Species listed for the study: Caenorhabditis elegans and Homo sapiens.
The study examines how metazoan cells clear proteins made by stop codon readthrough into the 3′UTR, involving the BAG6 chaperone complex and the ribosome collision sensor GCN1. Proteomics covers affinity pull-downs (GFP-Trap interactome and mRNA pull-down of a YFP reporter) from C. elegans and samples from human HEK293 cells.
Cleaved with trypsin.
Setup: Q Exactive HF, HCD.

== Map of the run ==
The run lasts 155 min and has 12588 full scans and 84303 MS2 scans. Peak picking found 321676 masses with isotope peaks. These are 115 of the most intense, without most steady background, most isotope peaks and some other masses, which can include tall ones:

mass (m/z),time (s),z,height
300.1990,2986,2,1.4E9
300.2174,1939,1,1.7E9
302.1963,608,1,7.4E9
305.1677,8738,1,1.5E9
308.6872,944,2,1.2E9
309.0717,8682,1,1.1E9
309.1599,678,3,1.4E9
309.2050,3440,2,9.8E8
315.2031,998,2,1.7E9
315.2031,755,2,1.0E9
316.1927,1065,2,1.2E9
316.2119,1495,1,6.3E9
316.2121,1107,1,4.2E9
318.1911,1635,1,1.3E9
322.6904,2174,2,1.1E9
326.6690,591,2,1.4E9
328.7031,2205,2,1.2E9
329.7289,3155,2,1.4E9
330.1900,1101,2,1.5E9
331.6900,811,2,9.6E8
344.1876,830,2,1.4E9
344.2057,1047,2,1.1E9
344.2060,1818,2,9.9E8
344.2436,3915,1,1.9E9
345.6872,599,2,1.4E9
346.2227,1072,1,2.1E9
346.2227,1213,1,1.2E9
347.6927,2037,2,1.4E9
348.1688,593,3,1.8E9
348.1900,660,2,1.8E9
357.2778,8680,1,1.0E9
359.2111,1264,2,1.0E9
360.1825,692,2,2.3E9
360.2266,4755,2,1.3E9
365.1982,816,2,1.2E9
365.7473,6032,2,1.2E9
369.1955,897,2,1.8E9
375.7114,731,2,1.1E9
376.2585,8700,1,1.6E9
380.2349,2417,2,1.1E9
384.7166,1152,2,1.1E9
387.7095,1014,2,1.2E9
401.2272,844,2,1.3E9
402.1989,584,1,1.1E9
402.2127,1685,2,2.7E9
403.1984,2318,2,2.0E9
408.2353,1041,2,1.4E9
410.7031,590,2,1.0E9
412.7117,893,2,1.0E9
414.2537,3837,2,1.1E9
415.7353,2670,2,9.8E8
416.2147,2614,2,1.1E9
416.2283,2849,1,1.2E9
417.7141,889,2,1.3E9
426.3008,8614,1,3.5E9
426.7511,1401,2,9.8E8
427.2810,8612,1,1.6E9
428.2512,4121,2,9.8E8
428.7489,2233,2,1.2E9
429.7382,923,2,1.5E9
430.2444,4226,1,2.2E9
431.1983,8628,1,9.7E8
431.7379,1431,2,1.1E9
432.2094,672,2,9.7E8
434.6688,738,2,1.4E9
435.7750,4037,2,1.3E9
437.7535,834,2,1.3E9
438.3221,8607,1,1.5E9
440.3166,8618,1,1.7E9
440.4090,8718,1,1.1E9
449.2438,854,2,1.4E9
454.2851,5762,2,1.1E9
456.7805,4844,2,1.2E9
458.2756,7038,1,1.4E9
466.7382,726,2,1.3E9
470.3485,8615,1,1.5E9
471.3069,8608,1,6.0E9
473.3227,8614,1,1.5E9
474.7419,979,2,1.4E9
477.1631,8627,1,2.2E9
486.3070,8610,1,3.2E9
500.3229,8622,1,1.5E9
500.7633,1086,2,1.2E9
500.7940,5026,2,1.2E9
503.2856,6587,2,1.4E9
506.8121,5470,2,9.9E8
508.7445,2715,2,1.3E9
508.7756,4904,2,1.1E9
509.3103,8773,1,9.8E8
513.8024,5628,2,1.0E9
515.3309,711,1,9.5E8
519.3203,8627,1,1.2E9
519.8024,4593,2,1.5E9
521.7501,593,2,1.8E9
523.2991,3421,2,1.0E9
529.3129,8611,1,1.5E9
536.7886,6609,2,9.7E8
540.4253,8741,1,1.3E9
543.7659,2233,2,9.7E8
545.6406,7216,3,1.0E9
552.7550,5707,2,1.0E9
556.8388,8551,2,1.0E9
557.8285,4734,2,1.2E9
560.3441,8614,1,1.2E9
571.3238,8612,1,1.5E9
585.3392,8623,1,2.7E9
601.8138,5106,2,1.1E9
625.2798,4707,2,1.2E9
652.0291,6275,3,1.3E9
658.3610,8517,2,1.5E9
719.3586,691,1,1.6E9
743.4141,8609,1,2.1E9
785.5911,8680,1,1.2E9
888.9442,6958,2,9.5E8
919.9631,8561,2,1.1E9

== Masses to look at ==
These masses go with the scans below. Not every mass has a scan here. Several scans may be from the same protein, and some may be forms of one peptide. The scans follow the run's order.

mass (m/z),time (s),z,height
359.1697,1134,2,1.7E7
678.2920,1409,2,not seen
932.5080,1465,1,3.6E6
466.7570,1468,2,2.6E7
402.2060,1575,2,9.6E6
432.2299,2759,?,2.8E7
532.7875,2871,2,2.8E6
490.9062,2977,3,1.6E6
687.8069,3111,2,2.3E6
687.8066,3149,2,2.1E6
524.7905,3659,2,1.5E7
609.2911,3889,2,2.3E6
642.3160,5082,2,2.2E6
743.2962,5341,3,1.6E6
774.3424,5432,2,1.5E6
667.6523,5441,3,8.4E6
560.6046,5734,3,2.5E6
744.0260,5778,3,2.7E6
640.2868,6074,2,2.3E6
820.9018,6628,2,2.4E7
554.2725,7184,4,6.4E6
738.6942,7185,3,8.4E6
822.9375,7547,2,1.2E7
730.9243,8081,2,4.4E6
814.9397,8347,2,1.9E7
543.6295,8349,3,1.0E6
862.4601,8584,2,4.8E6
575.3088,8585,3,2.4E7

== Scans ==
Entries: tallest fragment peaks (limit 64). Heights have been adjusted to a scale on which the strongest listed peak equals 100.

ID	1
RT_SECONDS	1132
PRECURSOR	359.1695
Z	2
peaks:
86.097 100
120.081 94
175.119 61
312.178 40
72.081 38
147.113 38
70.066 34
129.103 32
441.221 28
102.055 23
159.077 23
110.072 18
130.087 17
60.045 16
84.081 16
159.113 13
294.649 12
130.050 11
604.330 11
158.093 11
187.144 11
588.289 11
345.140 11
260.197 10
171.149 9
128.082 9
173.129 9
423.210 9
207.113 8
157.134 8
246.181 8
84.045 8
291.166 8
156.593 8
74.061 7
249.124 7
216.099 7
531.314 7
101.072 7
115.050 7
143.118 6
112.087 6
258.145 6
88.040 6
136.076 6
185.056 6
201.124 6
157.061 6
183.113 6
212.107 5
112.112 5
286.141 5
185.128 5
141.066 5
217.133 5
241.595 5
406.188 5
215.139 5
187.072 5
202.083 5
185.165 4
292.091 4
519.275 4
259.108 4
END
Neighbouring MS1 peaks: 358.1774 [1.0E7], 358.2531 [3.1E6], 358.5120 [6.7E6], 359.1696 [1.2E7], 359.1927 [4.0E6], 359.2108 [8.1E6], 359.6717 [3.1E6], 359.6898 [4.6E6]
Top hit: unknown

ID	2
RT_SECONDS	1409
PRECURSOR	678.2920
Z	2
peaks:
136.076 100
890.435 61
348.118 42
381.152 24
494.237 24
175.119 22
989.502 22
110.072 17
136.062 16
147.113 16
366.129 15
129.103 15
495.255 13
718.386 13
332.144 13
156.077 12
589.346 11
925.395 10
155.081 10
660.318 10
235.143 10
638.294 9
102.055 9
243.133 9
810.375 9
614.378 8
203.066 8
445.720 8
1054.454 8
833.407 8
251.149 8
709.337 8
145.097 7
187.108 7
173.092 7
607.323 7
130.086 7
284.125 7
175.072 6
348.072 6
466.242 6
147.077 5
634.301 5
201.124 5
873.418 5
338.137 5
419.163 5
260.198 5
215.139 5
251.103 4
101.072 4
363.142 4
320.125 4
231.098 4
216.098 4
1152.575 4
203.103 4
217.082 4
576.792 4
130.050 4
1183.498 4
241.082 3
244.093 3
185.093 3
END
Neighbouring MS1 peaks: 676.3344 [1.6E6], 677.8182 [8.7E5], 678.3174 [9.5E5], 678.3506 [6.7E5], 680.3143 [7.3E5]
Top hit: ATEEDTAGRYDQ (90%)
Source protein: vesicle-fusing ATPase (vps-4, Q9BL83)
Interpreted peaks:
* 101.072 = Imm-Q
* 102.055 = Imm-E
* 130.050 = y1-17
* 136.076 = Imm-Y
* 145.097 = a2
* 147.077 = y1
* 155.081 = b2-18
* 173.092 = b2
* 244.093 = y2-18
* 284.125 = b3-18
* 638.294 = y5
* 709.337 = y6
* 810.375 = y7
* 925.395 = y8
* 1054.454 = y9
* 1183.498 = y10

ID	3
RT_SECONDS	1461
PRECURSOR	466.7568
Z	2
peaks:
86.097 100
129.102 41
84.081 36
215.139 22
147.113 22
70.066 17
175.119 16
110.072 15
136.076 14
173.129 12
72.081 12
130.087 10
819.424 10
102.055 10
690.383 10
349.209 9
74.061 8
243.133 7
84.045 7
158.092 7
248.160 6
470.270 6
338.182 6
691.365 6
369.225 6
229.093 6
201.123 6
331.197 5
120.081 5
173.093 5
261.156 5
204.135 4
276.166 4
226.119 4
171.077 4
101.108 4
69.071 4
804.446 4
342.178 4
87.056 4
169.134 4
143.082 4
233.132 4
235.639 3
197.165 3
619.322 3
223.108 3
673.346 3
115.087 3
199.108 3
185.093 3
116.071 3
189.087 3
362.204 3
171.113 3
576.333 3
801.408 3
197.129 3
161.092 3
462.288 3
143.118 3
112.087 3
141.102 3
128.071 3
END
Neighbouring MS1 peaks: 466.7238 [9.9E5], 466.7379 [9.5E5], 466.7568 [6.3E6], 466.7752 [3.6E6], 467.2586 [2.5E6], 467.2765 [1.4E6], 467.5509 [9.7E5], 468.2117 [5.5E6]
Top hit: IENNLTTK (99%)
Source protein: Cation-transporting P-type ATPase N-terminal domain-containing protein (catp-3, O16331)
Interpreted peaks:
* 74.061 = Imm-T
* 84.045 = Imm-E-18
* 84.081 = Imm-K-17
* 86.097 = Imm-L/I
* 87.056 = Imm-N
* 101.108 = Imm-K
* 102.055 = Imm-E
* 129.102 = y1-18
* 130.087 = y1-17
* 147.113 = y1
* 215.139 = a2
* 243.133 = b2
* 248.160 = y2
* 331.197 = y3-18
* 342.178 = int NNL
* 349.209 = y3
* 462.288 = y4
* 576.333 = y5
* 673.346 = y6-17
* 690.383 = y6
* 801.408 = y7-18
* 819.424 = y7

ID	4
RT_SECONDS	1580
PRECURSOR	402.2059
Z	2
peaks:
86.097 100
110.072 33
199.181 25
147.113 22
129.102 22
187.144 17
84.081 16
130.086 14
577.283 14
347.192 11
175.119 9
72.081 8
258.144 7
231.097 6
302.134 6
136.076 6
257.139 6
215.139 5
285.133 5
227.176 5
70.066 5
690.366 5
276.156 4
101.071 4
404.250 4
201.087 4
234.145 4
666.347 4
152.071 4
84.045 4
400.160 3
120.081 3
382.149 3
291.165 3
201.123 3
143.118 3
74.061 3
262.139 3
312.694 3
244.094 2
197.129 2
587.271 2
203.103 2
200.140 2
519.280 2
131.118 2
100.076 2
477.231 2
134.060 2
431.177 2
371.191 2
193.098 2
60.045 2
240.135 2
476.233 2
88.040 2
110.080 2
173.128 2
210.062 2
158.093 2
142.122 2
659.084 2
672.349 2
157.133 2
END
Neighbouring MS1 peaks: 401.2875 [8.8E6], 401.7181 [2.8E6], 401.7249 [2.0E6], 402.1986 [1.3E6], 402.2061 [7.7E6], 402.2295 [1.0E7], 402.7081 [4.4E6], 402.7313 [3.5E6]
Top hit: HFDLGSK (99%)
Source protein: Eukaryotic translation initiation factor 3 subunit H (eif-3.H, O01974)
Interpreted peaks:
* 60.045 = Imm-S
* 84.081 = Imm-K-17
* 86.097 = Imm-L/I
* 88.040 = Imm-D
* 110.072 = Imm-H
* 120.081 = Imm-F
* 129.102 = y1-18
* 130.086 = y1-17
* 147.113 = y1
* 234.145 = y2
* 240.135 = int LGS-18
* 257.139 = a2
* 258.144 = int LGS
* 285.133 = b2
* 291.165 = y3
* 382.149 = b3-18
* 400.160 = b3
* 404.250 = y4
* 519.280 = y5
* 666.347 = y6

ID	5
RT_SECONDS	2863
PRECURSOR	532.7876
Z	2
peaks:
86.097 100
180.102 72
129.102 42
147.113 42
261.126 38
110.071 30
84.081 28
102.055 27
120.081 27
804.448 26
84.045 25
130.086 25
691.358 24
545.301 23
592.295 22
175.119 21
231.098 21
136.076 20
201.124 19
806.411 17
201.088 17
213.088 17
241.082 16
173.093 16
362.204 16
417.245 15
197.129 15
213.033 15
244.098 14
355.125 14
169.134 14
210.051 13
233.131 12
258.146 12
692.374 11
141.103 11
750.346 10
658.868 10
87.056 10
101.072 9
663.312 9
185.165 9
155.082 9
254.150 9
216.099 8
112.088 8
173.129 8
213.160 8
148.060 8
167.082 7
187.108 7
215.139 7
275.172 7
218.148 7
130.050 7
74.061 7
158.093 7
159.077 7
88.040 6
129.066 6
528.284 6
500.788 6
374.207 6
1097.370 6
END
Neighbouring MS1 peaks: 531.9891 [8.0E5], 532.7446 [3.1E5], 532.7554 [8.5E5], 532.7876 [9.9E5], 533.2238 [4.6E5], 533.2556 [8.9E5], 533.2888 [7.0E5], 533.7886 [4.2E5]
Top hit: LM(ox)IVTESQK (99%)
Source protein: Cation-transporting P-type ATPase N-terminal domain-containing protein (catp-3, O16331)
Interpreted peaks:
* 74.061 = Imm-T
* 84.045 = Imm-E-18
* 84.081 = Imm-K-17
* 86.097 = Imm-L/I
* 101.072 = Imm-Q
* 102.055 = Imm-E
* 129.102 = y1-18
* 130.086 = y1-17
* 147.113 = y1
* 197.129 = b2-64
* 233.131 = a2
* 258.146 = y2-17
* 261.126 = b2
* 275.172 = y2
* 362.204 = y3
* 374.207 = b3
* 500.788 = prec-64^2
* 592.295 = y5
* 691.358 = y6
* 804.448 = y7

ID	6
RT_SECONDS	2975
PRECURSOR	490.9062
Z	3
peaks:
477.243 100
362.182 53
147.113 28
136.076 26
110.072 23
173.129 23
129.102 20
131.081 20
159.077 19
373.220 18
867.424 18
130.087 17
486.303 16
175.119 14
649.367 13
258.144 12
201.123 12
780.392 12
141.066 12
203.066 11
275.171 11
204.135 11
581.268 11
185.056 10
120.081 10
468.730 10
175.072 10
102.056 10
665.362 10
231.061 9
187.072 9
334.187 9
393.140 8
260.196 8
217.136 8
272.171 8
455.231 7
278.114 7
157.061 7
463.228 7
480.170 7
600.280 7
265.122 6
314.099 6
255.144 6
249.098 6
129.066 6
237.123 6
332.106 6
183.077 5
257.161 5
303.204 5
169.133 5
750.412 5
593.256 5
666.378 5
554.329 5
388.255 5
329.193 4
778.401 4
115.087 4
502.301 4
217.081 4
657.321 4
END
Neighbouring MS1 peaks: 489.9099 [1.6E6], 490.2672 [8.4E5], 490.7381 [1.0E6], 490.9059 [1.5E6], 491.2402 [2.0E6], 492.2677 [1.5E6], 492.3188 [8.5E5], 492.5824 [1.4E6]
Top hit: SAIMDPPRDDTPR (90%)
Source protein: Cation-transporting P-type ATPase N-terminal domain-containing protein (catp-3, O16331)
Interpreted peaks:
* 131.081 = a2
* 141.066 = b2-18
* 159.077 = b2
* 175.119 = y1
* 255.144 = y2-17
* 272.171 = y2
* 314.099 = int DDT-18
* 332.106 = int DDT
* 373.220 = y3
* 468.730 = y8-17^2
* 477.243 = y8^2
* 581.268 = int PPRDD

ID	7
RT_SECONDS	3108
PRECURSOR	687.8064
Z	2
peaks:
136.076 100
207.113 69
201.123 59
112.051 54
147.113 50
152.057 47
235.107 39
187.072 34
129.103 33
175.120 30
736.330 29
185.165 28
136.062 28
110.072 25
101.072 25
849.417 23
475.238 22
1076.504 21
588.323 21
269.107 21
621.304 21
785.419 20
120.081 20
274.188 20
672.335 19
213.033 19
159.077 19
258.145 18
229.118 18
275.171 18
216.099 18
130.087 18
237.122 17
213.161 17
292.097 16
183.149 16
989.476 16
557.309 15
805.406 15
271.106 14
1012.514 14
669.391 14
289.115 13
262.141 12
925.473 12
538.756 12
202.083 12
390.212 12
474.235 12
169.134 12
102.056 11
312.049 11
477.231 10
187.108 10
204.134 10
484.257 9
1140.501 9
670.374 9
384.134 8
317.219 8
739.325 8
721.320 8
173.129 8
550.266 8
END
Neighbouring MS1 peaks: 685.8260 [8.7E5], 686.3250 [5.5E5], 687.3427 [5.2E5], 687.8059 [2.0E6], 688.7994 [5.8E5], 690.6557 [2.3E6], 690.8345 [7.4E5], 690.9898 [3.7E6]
Top hit: YASGM(ox)LDAM(ox)EVR (99%)
Source protein: Cation-transporting P-type ATPase N-terminal domain-containing protein (catp-3, O16331)
Interpreted peaks:
* 102.056 = Imm-E
* 136.076 = Imm-Y
* 175.120 = y1
* 207.113 = a2
* 216.099 = int ASG
* 235.107 = b2
* 274.188 = y2
* 292.097 = int SGM(ox)
* 550.266 = y4
* 557.309 = y5-64
* 621.304 = y5
* 672.335 = y6-64
* 736.330 = y6
* 785.419 = y7-64
* 849.417 = y7
* 989.476 = y9-64
* 1076.504 = y10-64
* 1140.501 = y10

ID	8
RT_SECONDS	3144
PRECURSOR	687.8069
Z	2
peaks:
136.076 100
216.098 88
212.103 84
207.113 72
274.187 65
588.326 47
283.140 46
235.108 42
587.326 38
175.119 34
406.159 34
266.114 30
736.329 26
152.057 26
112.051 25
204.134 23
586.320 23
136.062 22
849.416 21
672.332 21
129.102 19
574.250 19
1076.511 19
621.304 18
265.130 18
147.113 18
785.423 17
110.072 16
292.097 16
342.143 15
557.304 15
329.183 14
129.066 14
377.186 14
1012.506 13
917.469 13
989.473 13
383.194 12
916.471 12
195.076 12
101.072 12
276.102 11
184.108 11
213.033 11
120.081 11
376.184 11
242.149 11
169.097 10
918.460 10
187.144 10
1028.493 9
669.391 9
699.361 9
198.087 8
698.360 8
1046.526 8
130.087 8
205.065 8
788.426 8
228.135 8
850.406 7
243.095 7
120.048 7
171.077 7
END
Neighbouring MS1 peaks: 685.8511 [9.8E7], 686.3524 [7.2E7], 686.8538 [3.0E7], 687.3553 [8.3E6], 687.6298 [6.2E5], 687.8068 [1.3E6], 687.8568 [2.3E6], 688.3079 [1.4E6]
The same precursor as scan 7. Recurring here: that scan's b2, y1, y2, y5, y6 and y7.
Top hit: YASGM(ox)LDAM(ox)EVR (99%)
Source protein: Cation-transporting P-type ATPase N-terminal domain-containing protein (catp-3, O16331)
Interpreted peaks:
* 136.076 = Imm-Y
* 175.119 = y1
* 198.087 = int ASG-18
* 207.113 = a2
* 216.098 = int ASG
* 235.108 = b2
* 274.187 = y2
* 292.097 = int SGM(ox)
* 557.304 = y5-64
* 621.304 = y5
* 672.332 = y6-64
* 736.329 = y6
* 849.416 = y7
* 989.473 = y9-64
* 1076.511 = y10-64

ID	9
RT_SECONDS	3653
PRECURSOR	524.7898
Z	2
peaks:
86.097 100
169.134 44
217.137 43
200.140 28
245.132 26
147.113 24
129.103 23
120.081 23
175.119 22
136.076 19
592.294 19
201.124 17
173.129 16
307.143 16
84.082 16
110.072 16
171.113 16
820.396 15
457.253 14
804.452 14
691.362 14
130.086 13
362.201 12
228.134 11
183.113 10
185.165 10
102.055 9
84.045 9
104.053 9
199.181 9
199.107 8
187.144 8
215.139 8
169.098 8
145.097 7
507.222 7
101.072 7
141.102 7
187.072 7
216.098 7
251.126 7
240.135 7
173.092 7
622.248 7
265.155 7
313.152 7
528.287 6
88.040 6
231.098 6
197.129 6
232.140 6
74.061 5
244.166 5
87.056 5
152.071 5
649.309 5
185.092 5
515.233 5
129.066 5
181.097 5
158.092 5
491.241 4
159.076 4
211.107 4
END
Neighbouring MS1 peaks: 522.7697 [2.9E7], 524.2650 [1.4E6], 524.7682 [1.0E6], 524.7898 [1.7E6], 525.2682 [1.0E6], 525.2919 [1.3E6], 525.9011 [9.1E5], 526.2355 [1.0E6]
Relative to scan 5, this peptide measures about 16.00 Da lighter. The peaks in common include scan 5's y1, y3, y5, y6 and y7. Moved by the same mass: scan 5's b2 to 245.132.
Top hit: LMIVTESQK (99%)
Source protein: Cation-transporting P-type ATPase N-terminal domain-containing protein (catp-3, O16331)
Interpreted peaks:
* 74.061 = Imm-T
* 84.045 = Imm-E-18
* 84.082 = Imm-K-17
* 86.097 = Imm-L/I
* 101.072 = Imm-Q
* 102.055 = Imm-E
* 104.053 = Imm-M
* 129.103 = y1-18
* 130.086 = y1-17
* 147.113 = y1
* 217.137 = a2
* 245.132 = b2
* 362.201 = y3
* 491.241 = y4
* 592.294 = y5
* 691.362 = y6
* 804.452 = y7

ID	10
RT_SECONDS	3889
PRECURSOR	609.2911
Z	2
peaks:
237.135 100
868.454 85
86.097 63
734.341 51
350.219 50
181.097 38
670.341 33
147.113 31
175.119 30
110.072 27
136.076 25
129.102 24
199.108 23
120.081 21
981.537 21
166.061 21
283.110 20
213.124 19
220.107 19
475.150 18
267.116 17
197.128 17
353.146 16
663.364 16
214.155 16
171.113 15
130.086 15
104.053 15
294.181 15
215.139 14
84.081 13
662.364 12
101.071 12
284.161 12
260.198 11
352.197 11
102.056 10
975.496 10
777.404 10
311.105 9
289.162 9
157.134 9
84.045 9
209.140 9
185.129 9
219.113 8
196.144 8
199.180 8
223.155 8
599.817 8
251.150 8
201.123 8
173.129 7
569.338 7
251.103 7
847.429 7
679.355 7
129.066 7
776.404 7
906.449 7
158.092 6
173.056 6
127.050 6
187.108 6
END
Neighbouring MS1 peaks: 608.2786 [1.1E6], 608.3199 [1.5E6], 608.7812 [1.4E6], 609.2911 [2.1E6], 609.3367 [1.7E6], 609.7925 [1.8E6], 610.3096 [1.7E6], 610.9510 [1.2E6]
Top hit: GDPTIPM(ox)DDIK (99%)
Source protein: Eukaryotic translation initiation factor 3 subunit H (eif-3.H, O01974)
Interpreted peaks:
* 84.081 = Imm-K-17
* 86.097 = Imm-L/I
* 104.053 = Imm-M
* 129.102 = y1-18
* 130.086 = y1-17
* 147.113 = y1
* 173.056 = b2
* 260.198 = y2
* 353.146 = b4-18
* 670.341 = y6-64
* 734.341 = y6
* 847.429 = y7

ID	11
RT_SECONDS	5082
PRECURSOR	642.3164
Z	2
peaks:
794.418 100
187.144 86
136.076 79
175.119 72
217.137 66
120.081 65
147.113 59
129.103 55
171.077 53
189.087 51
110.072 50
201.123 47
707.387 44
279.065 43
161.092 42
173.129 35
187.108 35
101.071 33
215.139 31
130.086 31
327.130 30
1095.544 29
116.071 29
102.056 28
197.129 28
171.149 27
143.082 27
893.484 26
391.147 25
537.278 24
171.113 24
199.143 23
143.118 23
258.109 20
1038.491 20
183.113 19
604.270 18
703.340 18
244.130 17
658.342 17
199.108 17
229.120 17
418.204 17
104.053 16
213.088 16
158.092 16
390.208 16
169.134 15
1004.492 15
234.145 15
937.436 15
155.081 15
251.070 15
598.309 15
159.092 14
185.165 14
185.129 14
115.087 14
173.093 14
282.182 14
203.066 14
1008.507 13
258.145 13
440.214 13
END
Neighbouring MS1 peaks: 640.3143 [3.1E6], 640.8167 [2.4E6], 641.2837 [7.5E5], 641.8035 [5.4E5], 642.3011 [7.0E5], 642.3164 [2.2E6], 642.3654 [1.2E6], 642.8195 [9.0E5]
Top hit: STSDVSGLFTNR (99%)
Source protein: DOMON domain-containing protein (C13B4.1, A0A486WXC8)
Interpreted peaks:
* 120.081 = Imm-F
* 158.092 = y1-17
* 161.092 = a2
* 171.077 = b2-18
* 175.119 = y1
* 189.087 = b2
* 244.130 = int VSG
* 258.109 = b3-18
* 258.145 = int SGL
* 390.208 = y3
* 391.147 = b4
* 537.278 = y4
* 707.387 = y6
* 794.418 = y7
* 893.484 = y8
* 1008.507 = y9
* 1095.544 = y10

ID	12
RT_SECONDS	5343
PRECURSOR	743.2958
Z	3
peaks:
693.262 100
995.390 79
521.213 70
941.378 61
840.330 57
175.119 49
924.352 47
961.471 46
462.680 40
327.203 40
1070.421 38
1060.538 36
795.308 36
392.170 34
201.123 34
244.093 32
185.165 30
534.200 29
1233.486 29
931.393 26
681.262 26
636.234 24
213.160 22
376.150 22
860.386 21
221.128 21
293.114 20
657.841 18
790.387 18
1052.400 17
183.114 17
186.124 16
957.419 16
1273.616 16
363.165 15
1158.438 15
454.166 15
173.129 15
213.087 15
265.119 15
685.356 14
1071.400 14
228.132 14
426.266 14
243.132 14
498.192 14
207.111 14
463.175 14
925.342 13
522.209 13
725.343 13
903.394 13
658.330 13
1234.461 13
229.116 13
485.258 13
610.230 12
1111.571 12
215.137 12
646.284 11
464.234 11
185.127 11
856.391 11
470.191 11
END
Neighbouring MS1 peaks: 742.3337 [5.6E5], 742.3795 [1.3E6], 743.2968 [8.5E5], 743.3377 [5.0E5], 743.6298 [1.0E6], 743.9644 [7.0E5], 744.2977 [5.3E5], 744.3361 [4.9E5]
Top hit: RM(ox)DDFNEAYETFGDEGC(cam)R (99%)
Source protein: Cation-transporting P-type ATPase N-terminal domain-containing protein (catp-3, O16331)
Interpreted peaks:
* 175.119 = y1
* 244.093 = int NE
* 265.119 = int YE-28
* 293.114 = int YE
* 392.170 = y3
* 454.166 = b7-17^2
* 462.680 = b7^2
* 498.192 = b8^2
* 521.213 = y4
* 534.200 = b4
* 636.234 = y5
* 681.262 = b5
* 693.262 = y6
* 795.308 = b6
* 840.330 = y7
* 924.352 = b7
* 931.393 = b8-64
* 941.378 = y8
* 995.390 = b8
* 1052.400 = y9-18
* 1070.421 = y9
* 1233.486 = y10

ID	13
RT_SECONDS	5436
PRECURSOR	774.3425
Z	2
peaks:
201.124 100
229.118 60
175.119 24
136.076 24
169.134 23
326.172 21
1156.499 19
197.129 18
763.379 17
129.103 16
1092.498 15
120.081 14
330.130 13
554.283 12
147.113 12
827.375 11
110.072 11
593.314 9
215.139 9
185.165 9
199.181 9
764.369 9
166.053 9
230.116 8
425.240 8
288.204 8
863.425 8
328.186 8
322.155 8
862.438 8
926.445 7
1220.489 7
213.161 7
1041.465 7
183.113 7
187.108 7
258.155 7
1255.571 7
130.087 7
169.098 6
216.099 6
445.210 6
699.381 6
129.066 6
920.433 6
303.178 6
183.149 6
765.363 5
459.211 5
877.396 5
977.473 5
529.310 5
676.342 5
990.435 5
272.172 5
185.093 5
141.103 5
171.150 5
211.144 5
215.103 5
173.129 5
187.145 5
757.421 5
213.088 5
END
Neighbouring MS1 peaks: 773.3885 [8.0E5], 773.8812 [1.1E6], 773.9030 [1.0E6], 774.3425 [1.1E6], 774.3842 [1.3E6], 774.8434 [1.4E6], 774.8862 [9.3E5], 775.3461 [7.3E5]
Top hit: DIVDDYSM(ox)GTLM(ox)R (99%)
Source protein: Polysaccharide biosynthesis domain-containing protein (CELE_Y54E5A.5, Q9XWK2)
Interpreted peaks:
* 136.076 = Imm-Y
* 175.119 = y1
* 201.124 = a2
* 229.118 = b2
* 258.155 = y2-64
* 322.155 = y2
* 328.186 = b3
* 330.130 = int VDD
* 529.310 = y5-64
* 593.314 = y5
* 676.342 = y6-64
* 763.379 = y7-64
* 827.375 = y7
* 926.445 = y8-64
* 990.435 = y8
* 1041.465 = y9-64
* 1156.499 = y10-64
* 1220.489 = y10

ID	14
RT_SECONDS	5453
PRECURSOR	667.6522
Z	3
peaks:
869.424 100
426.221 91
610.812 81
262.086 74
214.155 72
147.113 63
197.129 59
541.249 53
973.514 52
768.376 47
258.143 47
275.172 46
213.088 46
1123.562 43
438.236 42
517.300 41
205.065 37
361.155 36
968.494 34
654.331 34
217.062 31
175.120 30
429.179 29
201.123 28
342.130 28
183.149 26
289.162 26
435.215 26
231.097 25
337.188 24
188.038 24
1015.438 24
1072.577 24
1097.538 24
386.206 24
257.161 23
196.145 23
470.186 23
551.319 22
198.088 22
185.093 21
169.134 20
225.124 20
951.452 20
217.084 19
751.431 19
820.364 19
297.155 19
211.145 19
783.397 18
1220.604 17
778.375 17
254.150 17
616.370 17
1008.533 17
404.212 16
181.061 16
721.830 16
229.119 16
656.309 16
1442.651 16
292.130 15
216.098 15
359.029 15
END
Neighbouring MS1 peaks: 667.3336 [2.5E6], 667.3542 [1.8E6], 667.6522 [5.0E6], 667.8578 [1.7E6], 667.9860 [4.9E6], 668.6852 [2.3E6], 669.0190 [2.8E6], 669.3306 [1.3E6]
Top hit: QIGM(ox)IDTEEVTNLDHNR (99%)
Source protein: Cation-transporting P-type ATPase N-terminal domain-containing protein (catp-3, O16331)
Interpreted peaks:
* 175.120 = y1
* 214.155 = a2
* 225.124 = b2-17
* 289.162 = y2
* 426.221 = y3
* 429.179 = b4-17
* 435.215 = y7^2
* 541.249 = y4
* 654.331 = y5
* 656.309 = b6-18
* 721.830 = y12^2
* 768.376 = y6
* 778.375 = y13^2
* 869.424 = y7
* 968.494 = y8
* 1015.438 = b9-18
* 1097.538 = y9
* 1442.651 = y12

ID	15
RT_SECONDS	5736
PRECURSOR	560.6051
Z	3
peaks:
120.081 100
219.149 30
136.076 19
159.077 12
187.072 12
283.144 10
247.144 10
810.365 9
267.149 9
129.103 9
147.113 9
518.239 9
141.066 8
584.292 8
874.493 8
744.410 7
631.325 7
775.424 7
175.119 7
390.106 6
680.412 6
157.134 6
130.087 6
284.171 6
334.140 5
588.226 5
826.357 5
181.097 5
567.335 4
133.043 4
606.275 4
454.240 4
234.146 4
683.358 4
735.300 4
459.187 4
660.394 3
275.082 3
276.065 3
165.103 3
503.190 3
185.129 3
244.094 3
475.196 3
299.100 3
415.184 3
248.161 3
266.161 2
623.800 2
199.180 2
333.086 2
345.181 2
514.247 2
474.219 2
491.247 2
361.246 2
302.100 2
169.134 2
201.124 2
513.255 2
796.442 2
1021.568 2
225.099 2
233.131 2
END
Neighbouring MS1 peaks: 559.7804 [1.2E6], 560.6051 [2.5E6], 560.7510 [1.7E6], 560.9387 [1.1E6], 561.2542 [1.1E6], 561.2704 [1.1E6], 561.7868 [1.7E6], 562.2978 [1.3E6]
Top hit: GEFVGGC(cam)DILISM(ox)HK as its M+1 isotope (99%)
Source protein: Glutaredoxin-related protein 5, mitochondrial (glrx-5, Q9XTU9)
Interpreted peaks:
* 120.081 = Imm-F
* 129.103 = y1-18
* 130.087 = y1-17
* 133.043 = Imm-C(cam)
* 147.113 = y1
* 159.077 = a2
* 187.072 = b2
* 201.124 = int IS
* 219.149 = int FV-28
* 247.144 = int FV
* 266.161 = y2-18
* 267.149 = y2-17
* 275.082 = int GGC(cam)
* 276.065 = int C(cam)D
* 284.171 = y2
* 333.086 = int GC(cam)D
* 334.140 = b3
* 390.106 = int GGC(cam)D
* 454.240 = y4-64
* 518.239 = y4
* 623.800 = y11^2
* 631.325 = y5
* 680.412 = y6-64
* 744.410 = y6

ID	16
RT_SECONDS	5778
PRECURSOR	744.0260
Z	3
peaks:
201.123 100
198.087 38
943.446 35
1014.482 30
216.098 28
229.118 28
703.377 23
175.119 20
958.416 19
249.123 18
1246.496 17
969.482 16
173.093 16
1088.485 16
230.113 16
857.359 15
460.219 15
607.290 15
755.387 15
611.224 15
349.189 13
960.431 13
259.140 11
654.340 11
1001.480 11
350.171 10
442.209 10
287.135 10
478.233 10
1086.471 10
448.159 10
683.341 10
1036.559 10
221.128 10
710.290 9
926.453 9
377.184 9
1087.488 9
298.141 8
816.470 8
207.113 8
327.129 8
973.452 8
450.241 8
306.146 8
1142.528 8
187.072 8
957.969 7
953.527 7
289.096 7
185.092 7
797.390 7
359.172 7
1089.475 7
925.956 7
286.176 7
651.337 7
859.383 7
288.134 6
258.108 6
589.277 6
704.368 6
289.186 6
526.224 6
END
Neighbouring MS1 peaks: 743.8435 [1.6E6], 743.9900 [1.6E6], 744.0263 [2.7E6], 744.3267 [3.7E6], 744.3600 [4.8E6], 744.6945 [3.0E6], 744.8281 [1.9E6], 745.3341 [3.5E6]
Top hit: DLSSSFVEHQM(ox)HIAQLSER (90%)
Source protein: Cation-transporting P-type ATPase N-terminal domain-containing protein (catp-3, O16331)
Interpreted peaks:
* 175.119 = y1
* 201.123 = a2
* 229.118 = b2
* 287.135 = y2-17
* 298.141 = b3-18
* 651.337 = y11-64^2
* 683.341 = y11^2
* 703.377 = y6
* 797.390 = y13^2
* 816.470 = y7
* 953.527 = y8
* 957.969 = y16^2
* 969.482 = y17-64^2
* 1001.480 = y17^2
* 1036.559 = y9-64

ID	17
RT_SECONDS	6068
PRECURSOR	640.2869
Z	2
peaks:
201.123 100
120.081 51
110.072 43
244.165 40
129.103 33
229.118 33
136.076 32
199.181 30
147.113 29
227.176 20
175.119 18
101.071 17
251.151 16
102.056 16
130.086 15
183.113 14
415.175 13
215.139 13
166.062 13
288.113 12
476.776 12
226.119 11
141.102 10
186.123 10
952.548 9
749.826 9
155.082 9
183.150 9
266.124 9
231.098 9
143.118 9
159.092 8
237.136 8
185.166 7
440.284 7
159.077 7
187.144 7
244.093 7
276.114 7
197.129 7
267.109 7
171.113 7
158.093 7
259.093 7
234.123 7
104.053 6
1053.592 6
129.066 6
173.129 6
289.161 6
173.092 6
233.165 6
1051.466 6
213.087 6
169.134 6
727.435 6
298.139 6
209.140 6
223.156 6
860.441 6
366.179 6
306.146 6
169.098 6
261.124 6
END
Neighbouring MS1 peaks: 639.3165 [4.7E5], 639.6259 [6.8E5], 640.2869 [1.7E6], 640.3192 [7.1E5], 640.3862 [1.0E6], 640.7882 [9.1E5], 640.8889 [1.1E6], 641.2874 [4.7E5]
Top hit: no confident match

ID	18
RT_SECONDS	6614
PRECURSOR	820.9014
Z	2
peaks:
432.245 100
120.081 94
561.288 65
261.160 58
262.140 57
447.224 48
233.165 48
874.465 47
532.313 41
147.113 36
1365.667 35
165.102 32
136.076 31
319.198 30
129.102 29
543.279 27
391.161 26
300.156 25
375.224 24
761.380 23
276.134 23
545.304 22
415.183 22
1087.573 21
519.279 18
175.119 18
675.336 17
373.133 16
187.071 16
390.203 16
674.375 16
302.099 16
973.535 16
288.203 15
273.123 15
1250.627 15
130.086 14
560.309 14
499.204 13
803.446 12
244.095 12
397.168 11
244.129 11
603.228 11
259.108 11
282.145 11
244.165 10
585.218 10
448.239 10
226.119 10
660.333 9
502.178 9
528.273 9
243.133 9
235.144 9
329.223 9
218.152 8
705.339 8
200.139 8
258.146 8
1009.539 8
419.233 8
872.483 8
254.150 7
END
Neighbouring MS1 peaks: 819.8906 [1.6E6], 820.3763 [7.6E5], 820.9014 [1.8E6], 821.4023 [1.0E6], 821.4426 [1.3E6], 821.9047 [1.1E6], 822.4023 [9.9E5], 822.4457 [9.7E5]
Top hit: FQDYNVLTDQELR (99%)
Source protein: Glutaredoxin-related protein 5, mitochondrial (glrx-5, Q9XTU9)
Interpreted peaks:
* 120.081 = Imm-F
* 136.076 = Imm-Y
* 175.119 = y1
* 259.108 = b2-17
* 276.134 = b2
* 288.203 = y2
* 373.133 = int DQE
* 391.161 = b3
* 528.273 = y4-17
* 545.304 = y4
* 660.333 = y5
* 761.380 = y6
* 874.465 = y7
* 973.535 = y8
* 1087.573 = y9
* 1250.627 = y10
* 1365.667 = y11

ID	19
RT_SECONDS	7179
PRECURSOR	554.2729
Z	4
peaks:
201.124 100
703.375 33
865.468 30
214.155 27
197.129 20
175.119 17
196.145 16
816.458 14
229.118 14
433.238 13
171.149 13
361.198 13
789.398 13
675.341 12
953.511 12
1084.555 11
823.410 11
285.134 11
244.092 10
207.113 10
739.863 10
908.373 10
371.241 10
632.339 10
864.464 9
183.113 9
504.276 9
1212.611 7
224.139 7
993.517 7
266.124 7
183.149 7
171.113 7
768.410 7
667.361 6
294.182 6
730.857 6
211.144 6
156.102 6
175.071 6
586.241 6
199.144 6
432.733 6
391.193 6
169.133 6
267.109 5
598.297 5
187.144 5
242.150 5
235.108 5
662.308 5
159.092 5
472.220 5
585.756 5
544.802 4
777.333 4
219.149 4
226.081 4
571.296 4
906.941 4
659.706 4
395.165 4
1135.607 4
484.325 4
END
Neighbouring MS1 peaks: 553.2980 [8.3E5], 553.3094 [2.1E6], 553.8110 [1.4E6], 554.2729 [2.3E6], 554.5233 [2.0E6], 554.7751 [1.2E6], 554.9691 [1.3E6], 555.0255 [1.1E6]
Compared with scan 16, this peptide measures about 15.99 Da lighter. Shared peaks include scan 16's b2, y1, y6, y7 and y8. Shifted by that mass, divided by the ion's charge: scan 16's y11^2 to 675.341, y13^2 to 789.398.
Top hit: DLSSSFVEHQMHIAQLSER (99%)
Source protein: Cation-transporting P-type ATPase N-terminal domain-containing protein (catp-3, O16331)
Interpreted peaks:
* 175.071 = int SS
* 175.119 = y1
* 201.124 = a2
* 207.113 = int SF-28
* 214.155 = int QL-28
* 229.118 = b2
* 235.108 = int SF
* 242.150 = int QL
* 266.124 = int HQ
* 267.109 = int EH
* 391.193 = y3
* 395.165 = int EHQ
* 504.276 = y4
* 598.297 = y10-17^2
* 632.339 = y5
* 675.341 = y11^2
* 703.375 = y6
* 730.857 = y12-18^2
* 739.863 = y12^2
* 789.398 = y13^2
* 816.458 = y7
* 953.511 = y8
* 1084.555 = y9
* 1212.611 = y10

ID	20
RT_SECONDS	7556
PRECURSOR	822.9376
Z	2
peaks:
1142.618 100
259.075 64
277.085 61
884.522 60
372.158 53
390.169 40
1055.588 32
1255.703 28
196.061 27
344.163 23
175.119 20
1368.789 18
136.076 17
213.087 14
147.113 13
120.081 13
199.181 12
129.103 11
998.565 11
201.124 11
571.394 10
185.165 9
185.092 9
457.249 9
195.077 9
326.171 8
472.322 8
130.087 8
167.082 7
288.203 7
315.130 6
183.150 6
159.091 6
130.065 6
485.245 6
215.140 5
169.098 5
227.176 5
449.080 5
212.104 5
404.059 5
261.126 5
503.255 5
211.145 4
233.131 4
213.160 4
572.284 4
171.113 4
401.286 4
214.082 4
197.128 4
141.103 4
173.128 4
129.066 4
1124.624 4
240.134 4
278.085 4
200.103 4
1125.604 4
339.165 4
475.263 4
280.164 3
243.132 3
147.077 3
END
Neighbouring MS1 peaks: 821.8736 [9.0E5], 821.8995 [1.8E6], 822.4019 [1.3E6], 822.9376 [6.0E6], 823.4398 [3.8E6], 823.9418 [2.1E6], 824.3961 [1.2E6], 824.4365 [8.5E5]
Top hit: EM(ox)LISGNPSEVALLR (99%)
Source protein: Cation-transporting P-type ATPase N-terminal domain-containing protein (catp-3, O16331)
Interpreted peaks:
* 167.082 = int PS-18
* 171.113 = int VA
* 173.128 = int IS-28
* 175.119 = y1
* 185.092 = int PS
* 199.181 = int LI-28
* 201.124 = int IS
* 212.104 = int NP
* 213.087 = b2-64
* 227.176 = int LI
* 233.131 = int M(ox)L-28
* 259.075 = b2-18
* 261.126 = int M(ox)L
* 277.085 = b2
* 288.203 = y2
* 326.171 = b3-64
* 372.158 = b3-18
* 390.169 = b3
* 401.286 = y3
* 472.322 = y4
* 475.263 = a4
* 485.245 = b4-18
* 503.255 = b4
* 571.394 = y5
* 884.522 = y8
* 998.565 = y9
* 1055.588 = y10
* 1142.618 = y11
* 1255.703 = y12
* 1368.789 = y13

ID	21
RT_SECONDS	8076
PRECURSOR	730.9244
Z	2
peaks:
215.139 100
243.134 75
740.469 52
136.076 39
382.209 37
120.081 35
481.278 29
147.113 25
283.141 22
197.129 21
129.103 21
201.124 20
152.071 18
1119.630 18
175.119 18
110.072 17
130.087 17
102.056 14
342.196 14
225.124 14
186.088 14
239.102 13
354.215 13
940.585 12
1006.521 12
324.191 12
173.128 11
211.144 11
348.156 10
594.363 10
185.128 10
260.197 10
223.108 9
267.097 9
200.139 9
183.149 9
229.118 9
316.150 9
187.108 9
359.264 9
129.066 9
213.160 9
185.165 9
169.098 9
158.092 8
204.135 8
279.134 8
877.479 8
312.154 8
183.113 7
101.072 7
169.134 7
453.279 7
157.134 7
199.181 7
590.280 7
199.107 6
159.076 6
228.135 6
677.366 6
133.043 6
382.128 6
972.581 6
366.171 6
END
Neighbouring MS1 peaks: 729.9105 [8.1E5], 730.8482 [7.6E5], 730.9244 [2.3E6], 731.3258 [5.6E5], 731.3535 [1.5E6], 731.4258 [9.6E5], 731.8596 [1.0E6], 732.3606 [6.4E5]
Top hit: no confident match

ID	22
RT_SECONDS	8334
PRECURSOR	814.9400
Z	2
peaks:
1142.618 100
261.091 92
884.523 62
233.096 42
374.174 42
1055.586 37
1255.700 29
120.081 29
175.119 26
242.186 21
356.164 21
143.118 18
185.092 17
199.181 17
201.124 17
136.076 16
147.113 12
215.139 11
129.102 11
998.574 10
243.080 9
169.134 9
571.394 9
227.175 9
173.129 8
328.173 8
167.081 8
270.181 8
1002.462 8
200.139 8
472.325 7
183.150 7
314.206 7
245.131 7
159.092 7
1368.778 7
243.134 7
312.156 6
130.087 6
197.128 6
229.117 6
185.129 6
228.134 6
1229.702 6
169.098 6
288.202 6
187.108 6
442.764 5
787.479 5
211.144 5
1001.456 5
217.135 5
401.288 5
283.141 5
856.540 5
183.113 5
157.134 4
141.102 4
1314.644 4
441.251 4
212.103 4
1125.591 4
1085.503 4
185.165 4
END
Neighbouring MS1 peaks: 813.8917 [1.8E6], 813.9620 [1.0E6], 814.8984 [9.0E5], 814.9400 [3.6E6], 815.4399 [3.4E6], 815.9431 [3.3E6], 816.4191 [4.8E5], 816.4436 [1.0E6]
Against scan 20, this peptide measures about 16.00 Da lighter. The peaks in common include that scan's y4, y5, y8, y9, y10, y11, y12 and y13. Moved by the same mass: that scan's b2 to 261.091, b3 to 374.174.
Top hit: EMLISGNPSEVALLR (99%)
Source protein: Cation-transporting P-type ATPase N-terminal domain-containing protein (catp-3, O16331)
Interpreted peaks:
* 157.134 = int AL-28
* 167.081 = int PS-18
* 173.129 = int IS-28
* 175.119 = y1
* 183.113 = int IS-18
* 185.092 = int PS
* 185.129 = int AL
* 199.181 = int LI-28
* 201.124 = int IS
* 212.103 = int NP
* 217.135 = int ML-28
* 227.175 = int LI
* 229.117 = int EV
* 233.096 = a2
* 243.080 = b2-18
* 245.131 = int ML
* 261.091 = b2
* 288.202 = y2
* 314.206 = int LIS
* 356.164 = b3-18
* 374.174 = b3
* 401.288 = y3
* 442.764 = y8^2
* 472.325 = y4
* 571.394 = y5
* 884.523 = y8
* 998.574 = y9
* 1055.586 = y10
* 1125.591 = y11-17
* 1142.618 = y11
* 1255.700 = y12
* 1368.778 = y13

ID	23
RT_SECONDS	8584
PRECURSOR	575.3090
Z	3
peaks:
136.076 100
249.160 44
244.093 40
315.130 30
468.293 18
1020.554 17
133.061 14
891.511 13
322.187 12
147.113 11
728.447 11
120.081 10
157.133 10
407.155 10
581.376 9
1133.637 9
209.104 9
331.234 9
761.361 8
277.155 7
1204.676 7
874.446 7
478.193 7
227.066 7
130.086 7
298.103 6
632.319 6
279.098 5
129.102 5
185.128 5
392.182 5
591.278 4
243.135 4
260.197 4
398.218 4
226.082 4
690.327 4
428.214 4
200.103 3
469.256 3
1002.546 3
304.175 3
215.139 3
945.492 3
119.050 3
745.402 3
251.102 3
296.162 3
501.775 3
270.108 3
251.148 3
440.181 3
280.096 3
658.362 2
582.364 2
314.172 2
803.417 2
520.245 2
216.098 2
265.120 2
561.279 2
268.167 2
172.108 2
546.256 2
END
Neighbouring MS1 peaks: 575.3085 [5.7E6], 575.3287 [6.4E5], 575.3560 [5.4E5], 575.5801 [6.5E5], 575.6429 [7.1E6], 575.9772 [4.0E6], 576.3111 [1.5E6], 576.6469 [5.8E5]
Top hit: LYDQAIEYFLHAIK (99%)
Source protein: vesicle-fusing ATPase (vps-4, Q9BL83)
Interpreted peaks:
* 120.081 = Imm-F
* 129.102 = y1-18
* 130.086 = y1-17
* 136.076 = Imm-Y
* 147.113 = y1
* 157.133 = int AI-28
* 172.108 = int QA-28
* 185.128 = int AI
* 200.103 = int QA
* 209.104 = int HA
* 215.139 = int IE-28
* 216.098 = int DQ-28
* 243.135 = int IE
* 244.093 = int DQ
* 249.160 = a2
* 251.102 = int YD-28
* 251.148 = int LH
* 260.197 = y2
* 277.155 = b2
* 279.098 = int YD
* 296.162 = int AIE-18
* 314.172 = int AIE
* 315.130 = int DQA
* 322.187 = int LHA
* 331.234 = y3
* 392.182 = b3
* 398.218 = int FLH
* 407.155 = int YDQ
* 428.214 = int DQAI
* 440.181 = int EYF
* 468.293 = y4
* 469.256 = int FLHA
* 478.193 = int YDQA
* 501.775 = y8-18^2
* 520.245 = b4
* 561.279 = int YFLH
* 581.376 = y5
* 591.278 = b5
* 658.362 = y11-17^2
* 728.447 = y6
* 891.511 = y7
* 1002.546 = y8-18
* 1020.554 = y8
* 1133.637 = y9
* 1204.676 = y10

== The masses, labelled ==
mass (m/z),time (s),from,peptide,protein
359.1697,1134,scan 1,not assigned,-
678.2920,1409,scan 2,ATEEDTAGRYDQ,vps-4
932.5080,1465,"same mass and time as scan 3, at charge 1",IENNLTTK,catp-3
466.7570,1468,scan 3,IENNLTTK,catp-3
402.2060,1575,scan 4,HFDLGSK,eif-3.H
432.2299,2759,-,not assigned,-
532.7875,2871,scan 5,LM(ox)IVTESQK,catp-3
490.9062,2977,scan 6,SAIMDPPRDDTPR,catp-3
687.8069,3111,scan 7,YASGM(ox)LDAM(ox)EVR,catp-3
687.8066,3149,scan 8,YASGM(ox)LDAM(ox)EVR,catp-3
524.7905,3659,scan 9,LMIVTESQK,catp-3
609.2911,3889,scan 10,GDPTIPM(ox)DDIK,eif-3.H
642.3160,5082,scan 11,STSDVSGLFTNR,C13B4.1
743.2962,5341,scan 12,RM(ox)DDFNEAYETFGDEGC(cam)R,catp-3
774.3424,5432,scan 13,DIVDDYSM(ox)GTLM(ox)R,Polysaccharide biosynthesis domain-containing protein (Q9XWK2)
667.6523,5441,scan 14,QIGM(ox)IDTEEVTNLDHNR,catp-3
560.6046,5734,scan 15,GEFVGGC(cam)DILISM(ox)HK as its M+1 isotope,glrx-5
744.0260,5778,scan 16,DLSSSFVEHQM(ox)HIAQLSER,catp-3
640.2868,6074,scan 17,not assigned,-
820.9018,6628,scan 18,FQDYNVLTDQELR,glrx-5
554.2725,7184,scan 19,DLSSSFVEHQMHIAQLSER,catp-3
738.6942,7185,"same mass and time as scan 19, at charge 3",DLSSSFVEHQMHIAQLSER,catp-3
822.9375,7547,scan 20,EM(ox)LISGNPSEVALLR,catp-3
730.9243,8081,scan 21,not assigned,-
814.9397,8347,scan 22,EMLISGNPSEVALLR,catp-3
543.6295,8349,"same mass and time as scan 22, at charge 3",EMLISGNPSEVALLR,catp-3
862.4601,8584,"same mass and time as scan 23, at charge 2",LYDQAIEYFLHAIK,vps-4
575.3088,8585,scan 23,LYDQAIEYFLHAIK,vps-4

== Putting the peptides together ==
- Scans 2 and 23: 2 peptides of vesicle-fusing ATPase (vps-4, Q9BL83). These scans cover residues 16-27 and 31-44 of its 430 residues.
- Scans 3, 5, 6, 7, 8, 9, 12, 14, 16, 19, 20 and 22: 8 peptides of Cation-transporting P-type ATPase N-terminal domain-containing protein (catp-3, O16331). These scans cover residues 32-50, 446-453, 475-501, 575-592, 627-639, 668-684 and 731-739 of its 1054 residues.
- Scans 4 and 10: 2 peptides of Eukaryotic translation initiation factor 3 subunit H (eif-3.H, O01974). These scans cover residues 226-232 and 288-298 of its 365 residues.
- Scans 15 and 18: 2 peptides of Glutaredoxin-related protein 5, mitochondrial (glrx-5, Q9XTU9). These scans cover residues 77-89 and 108-122 of its 142 residues.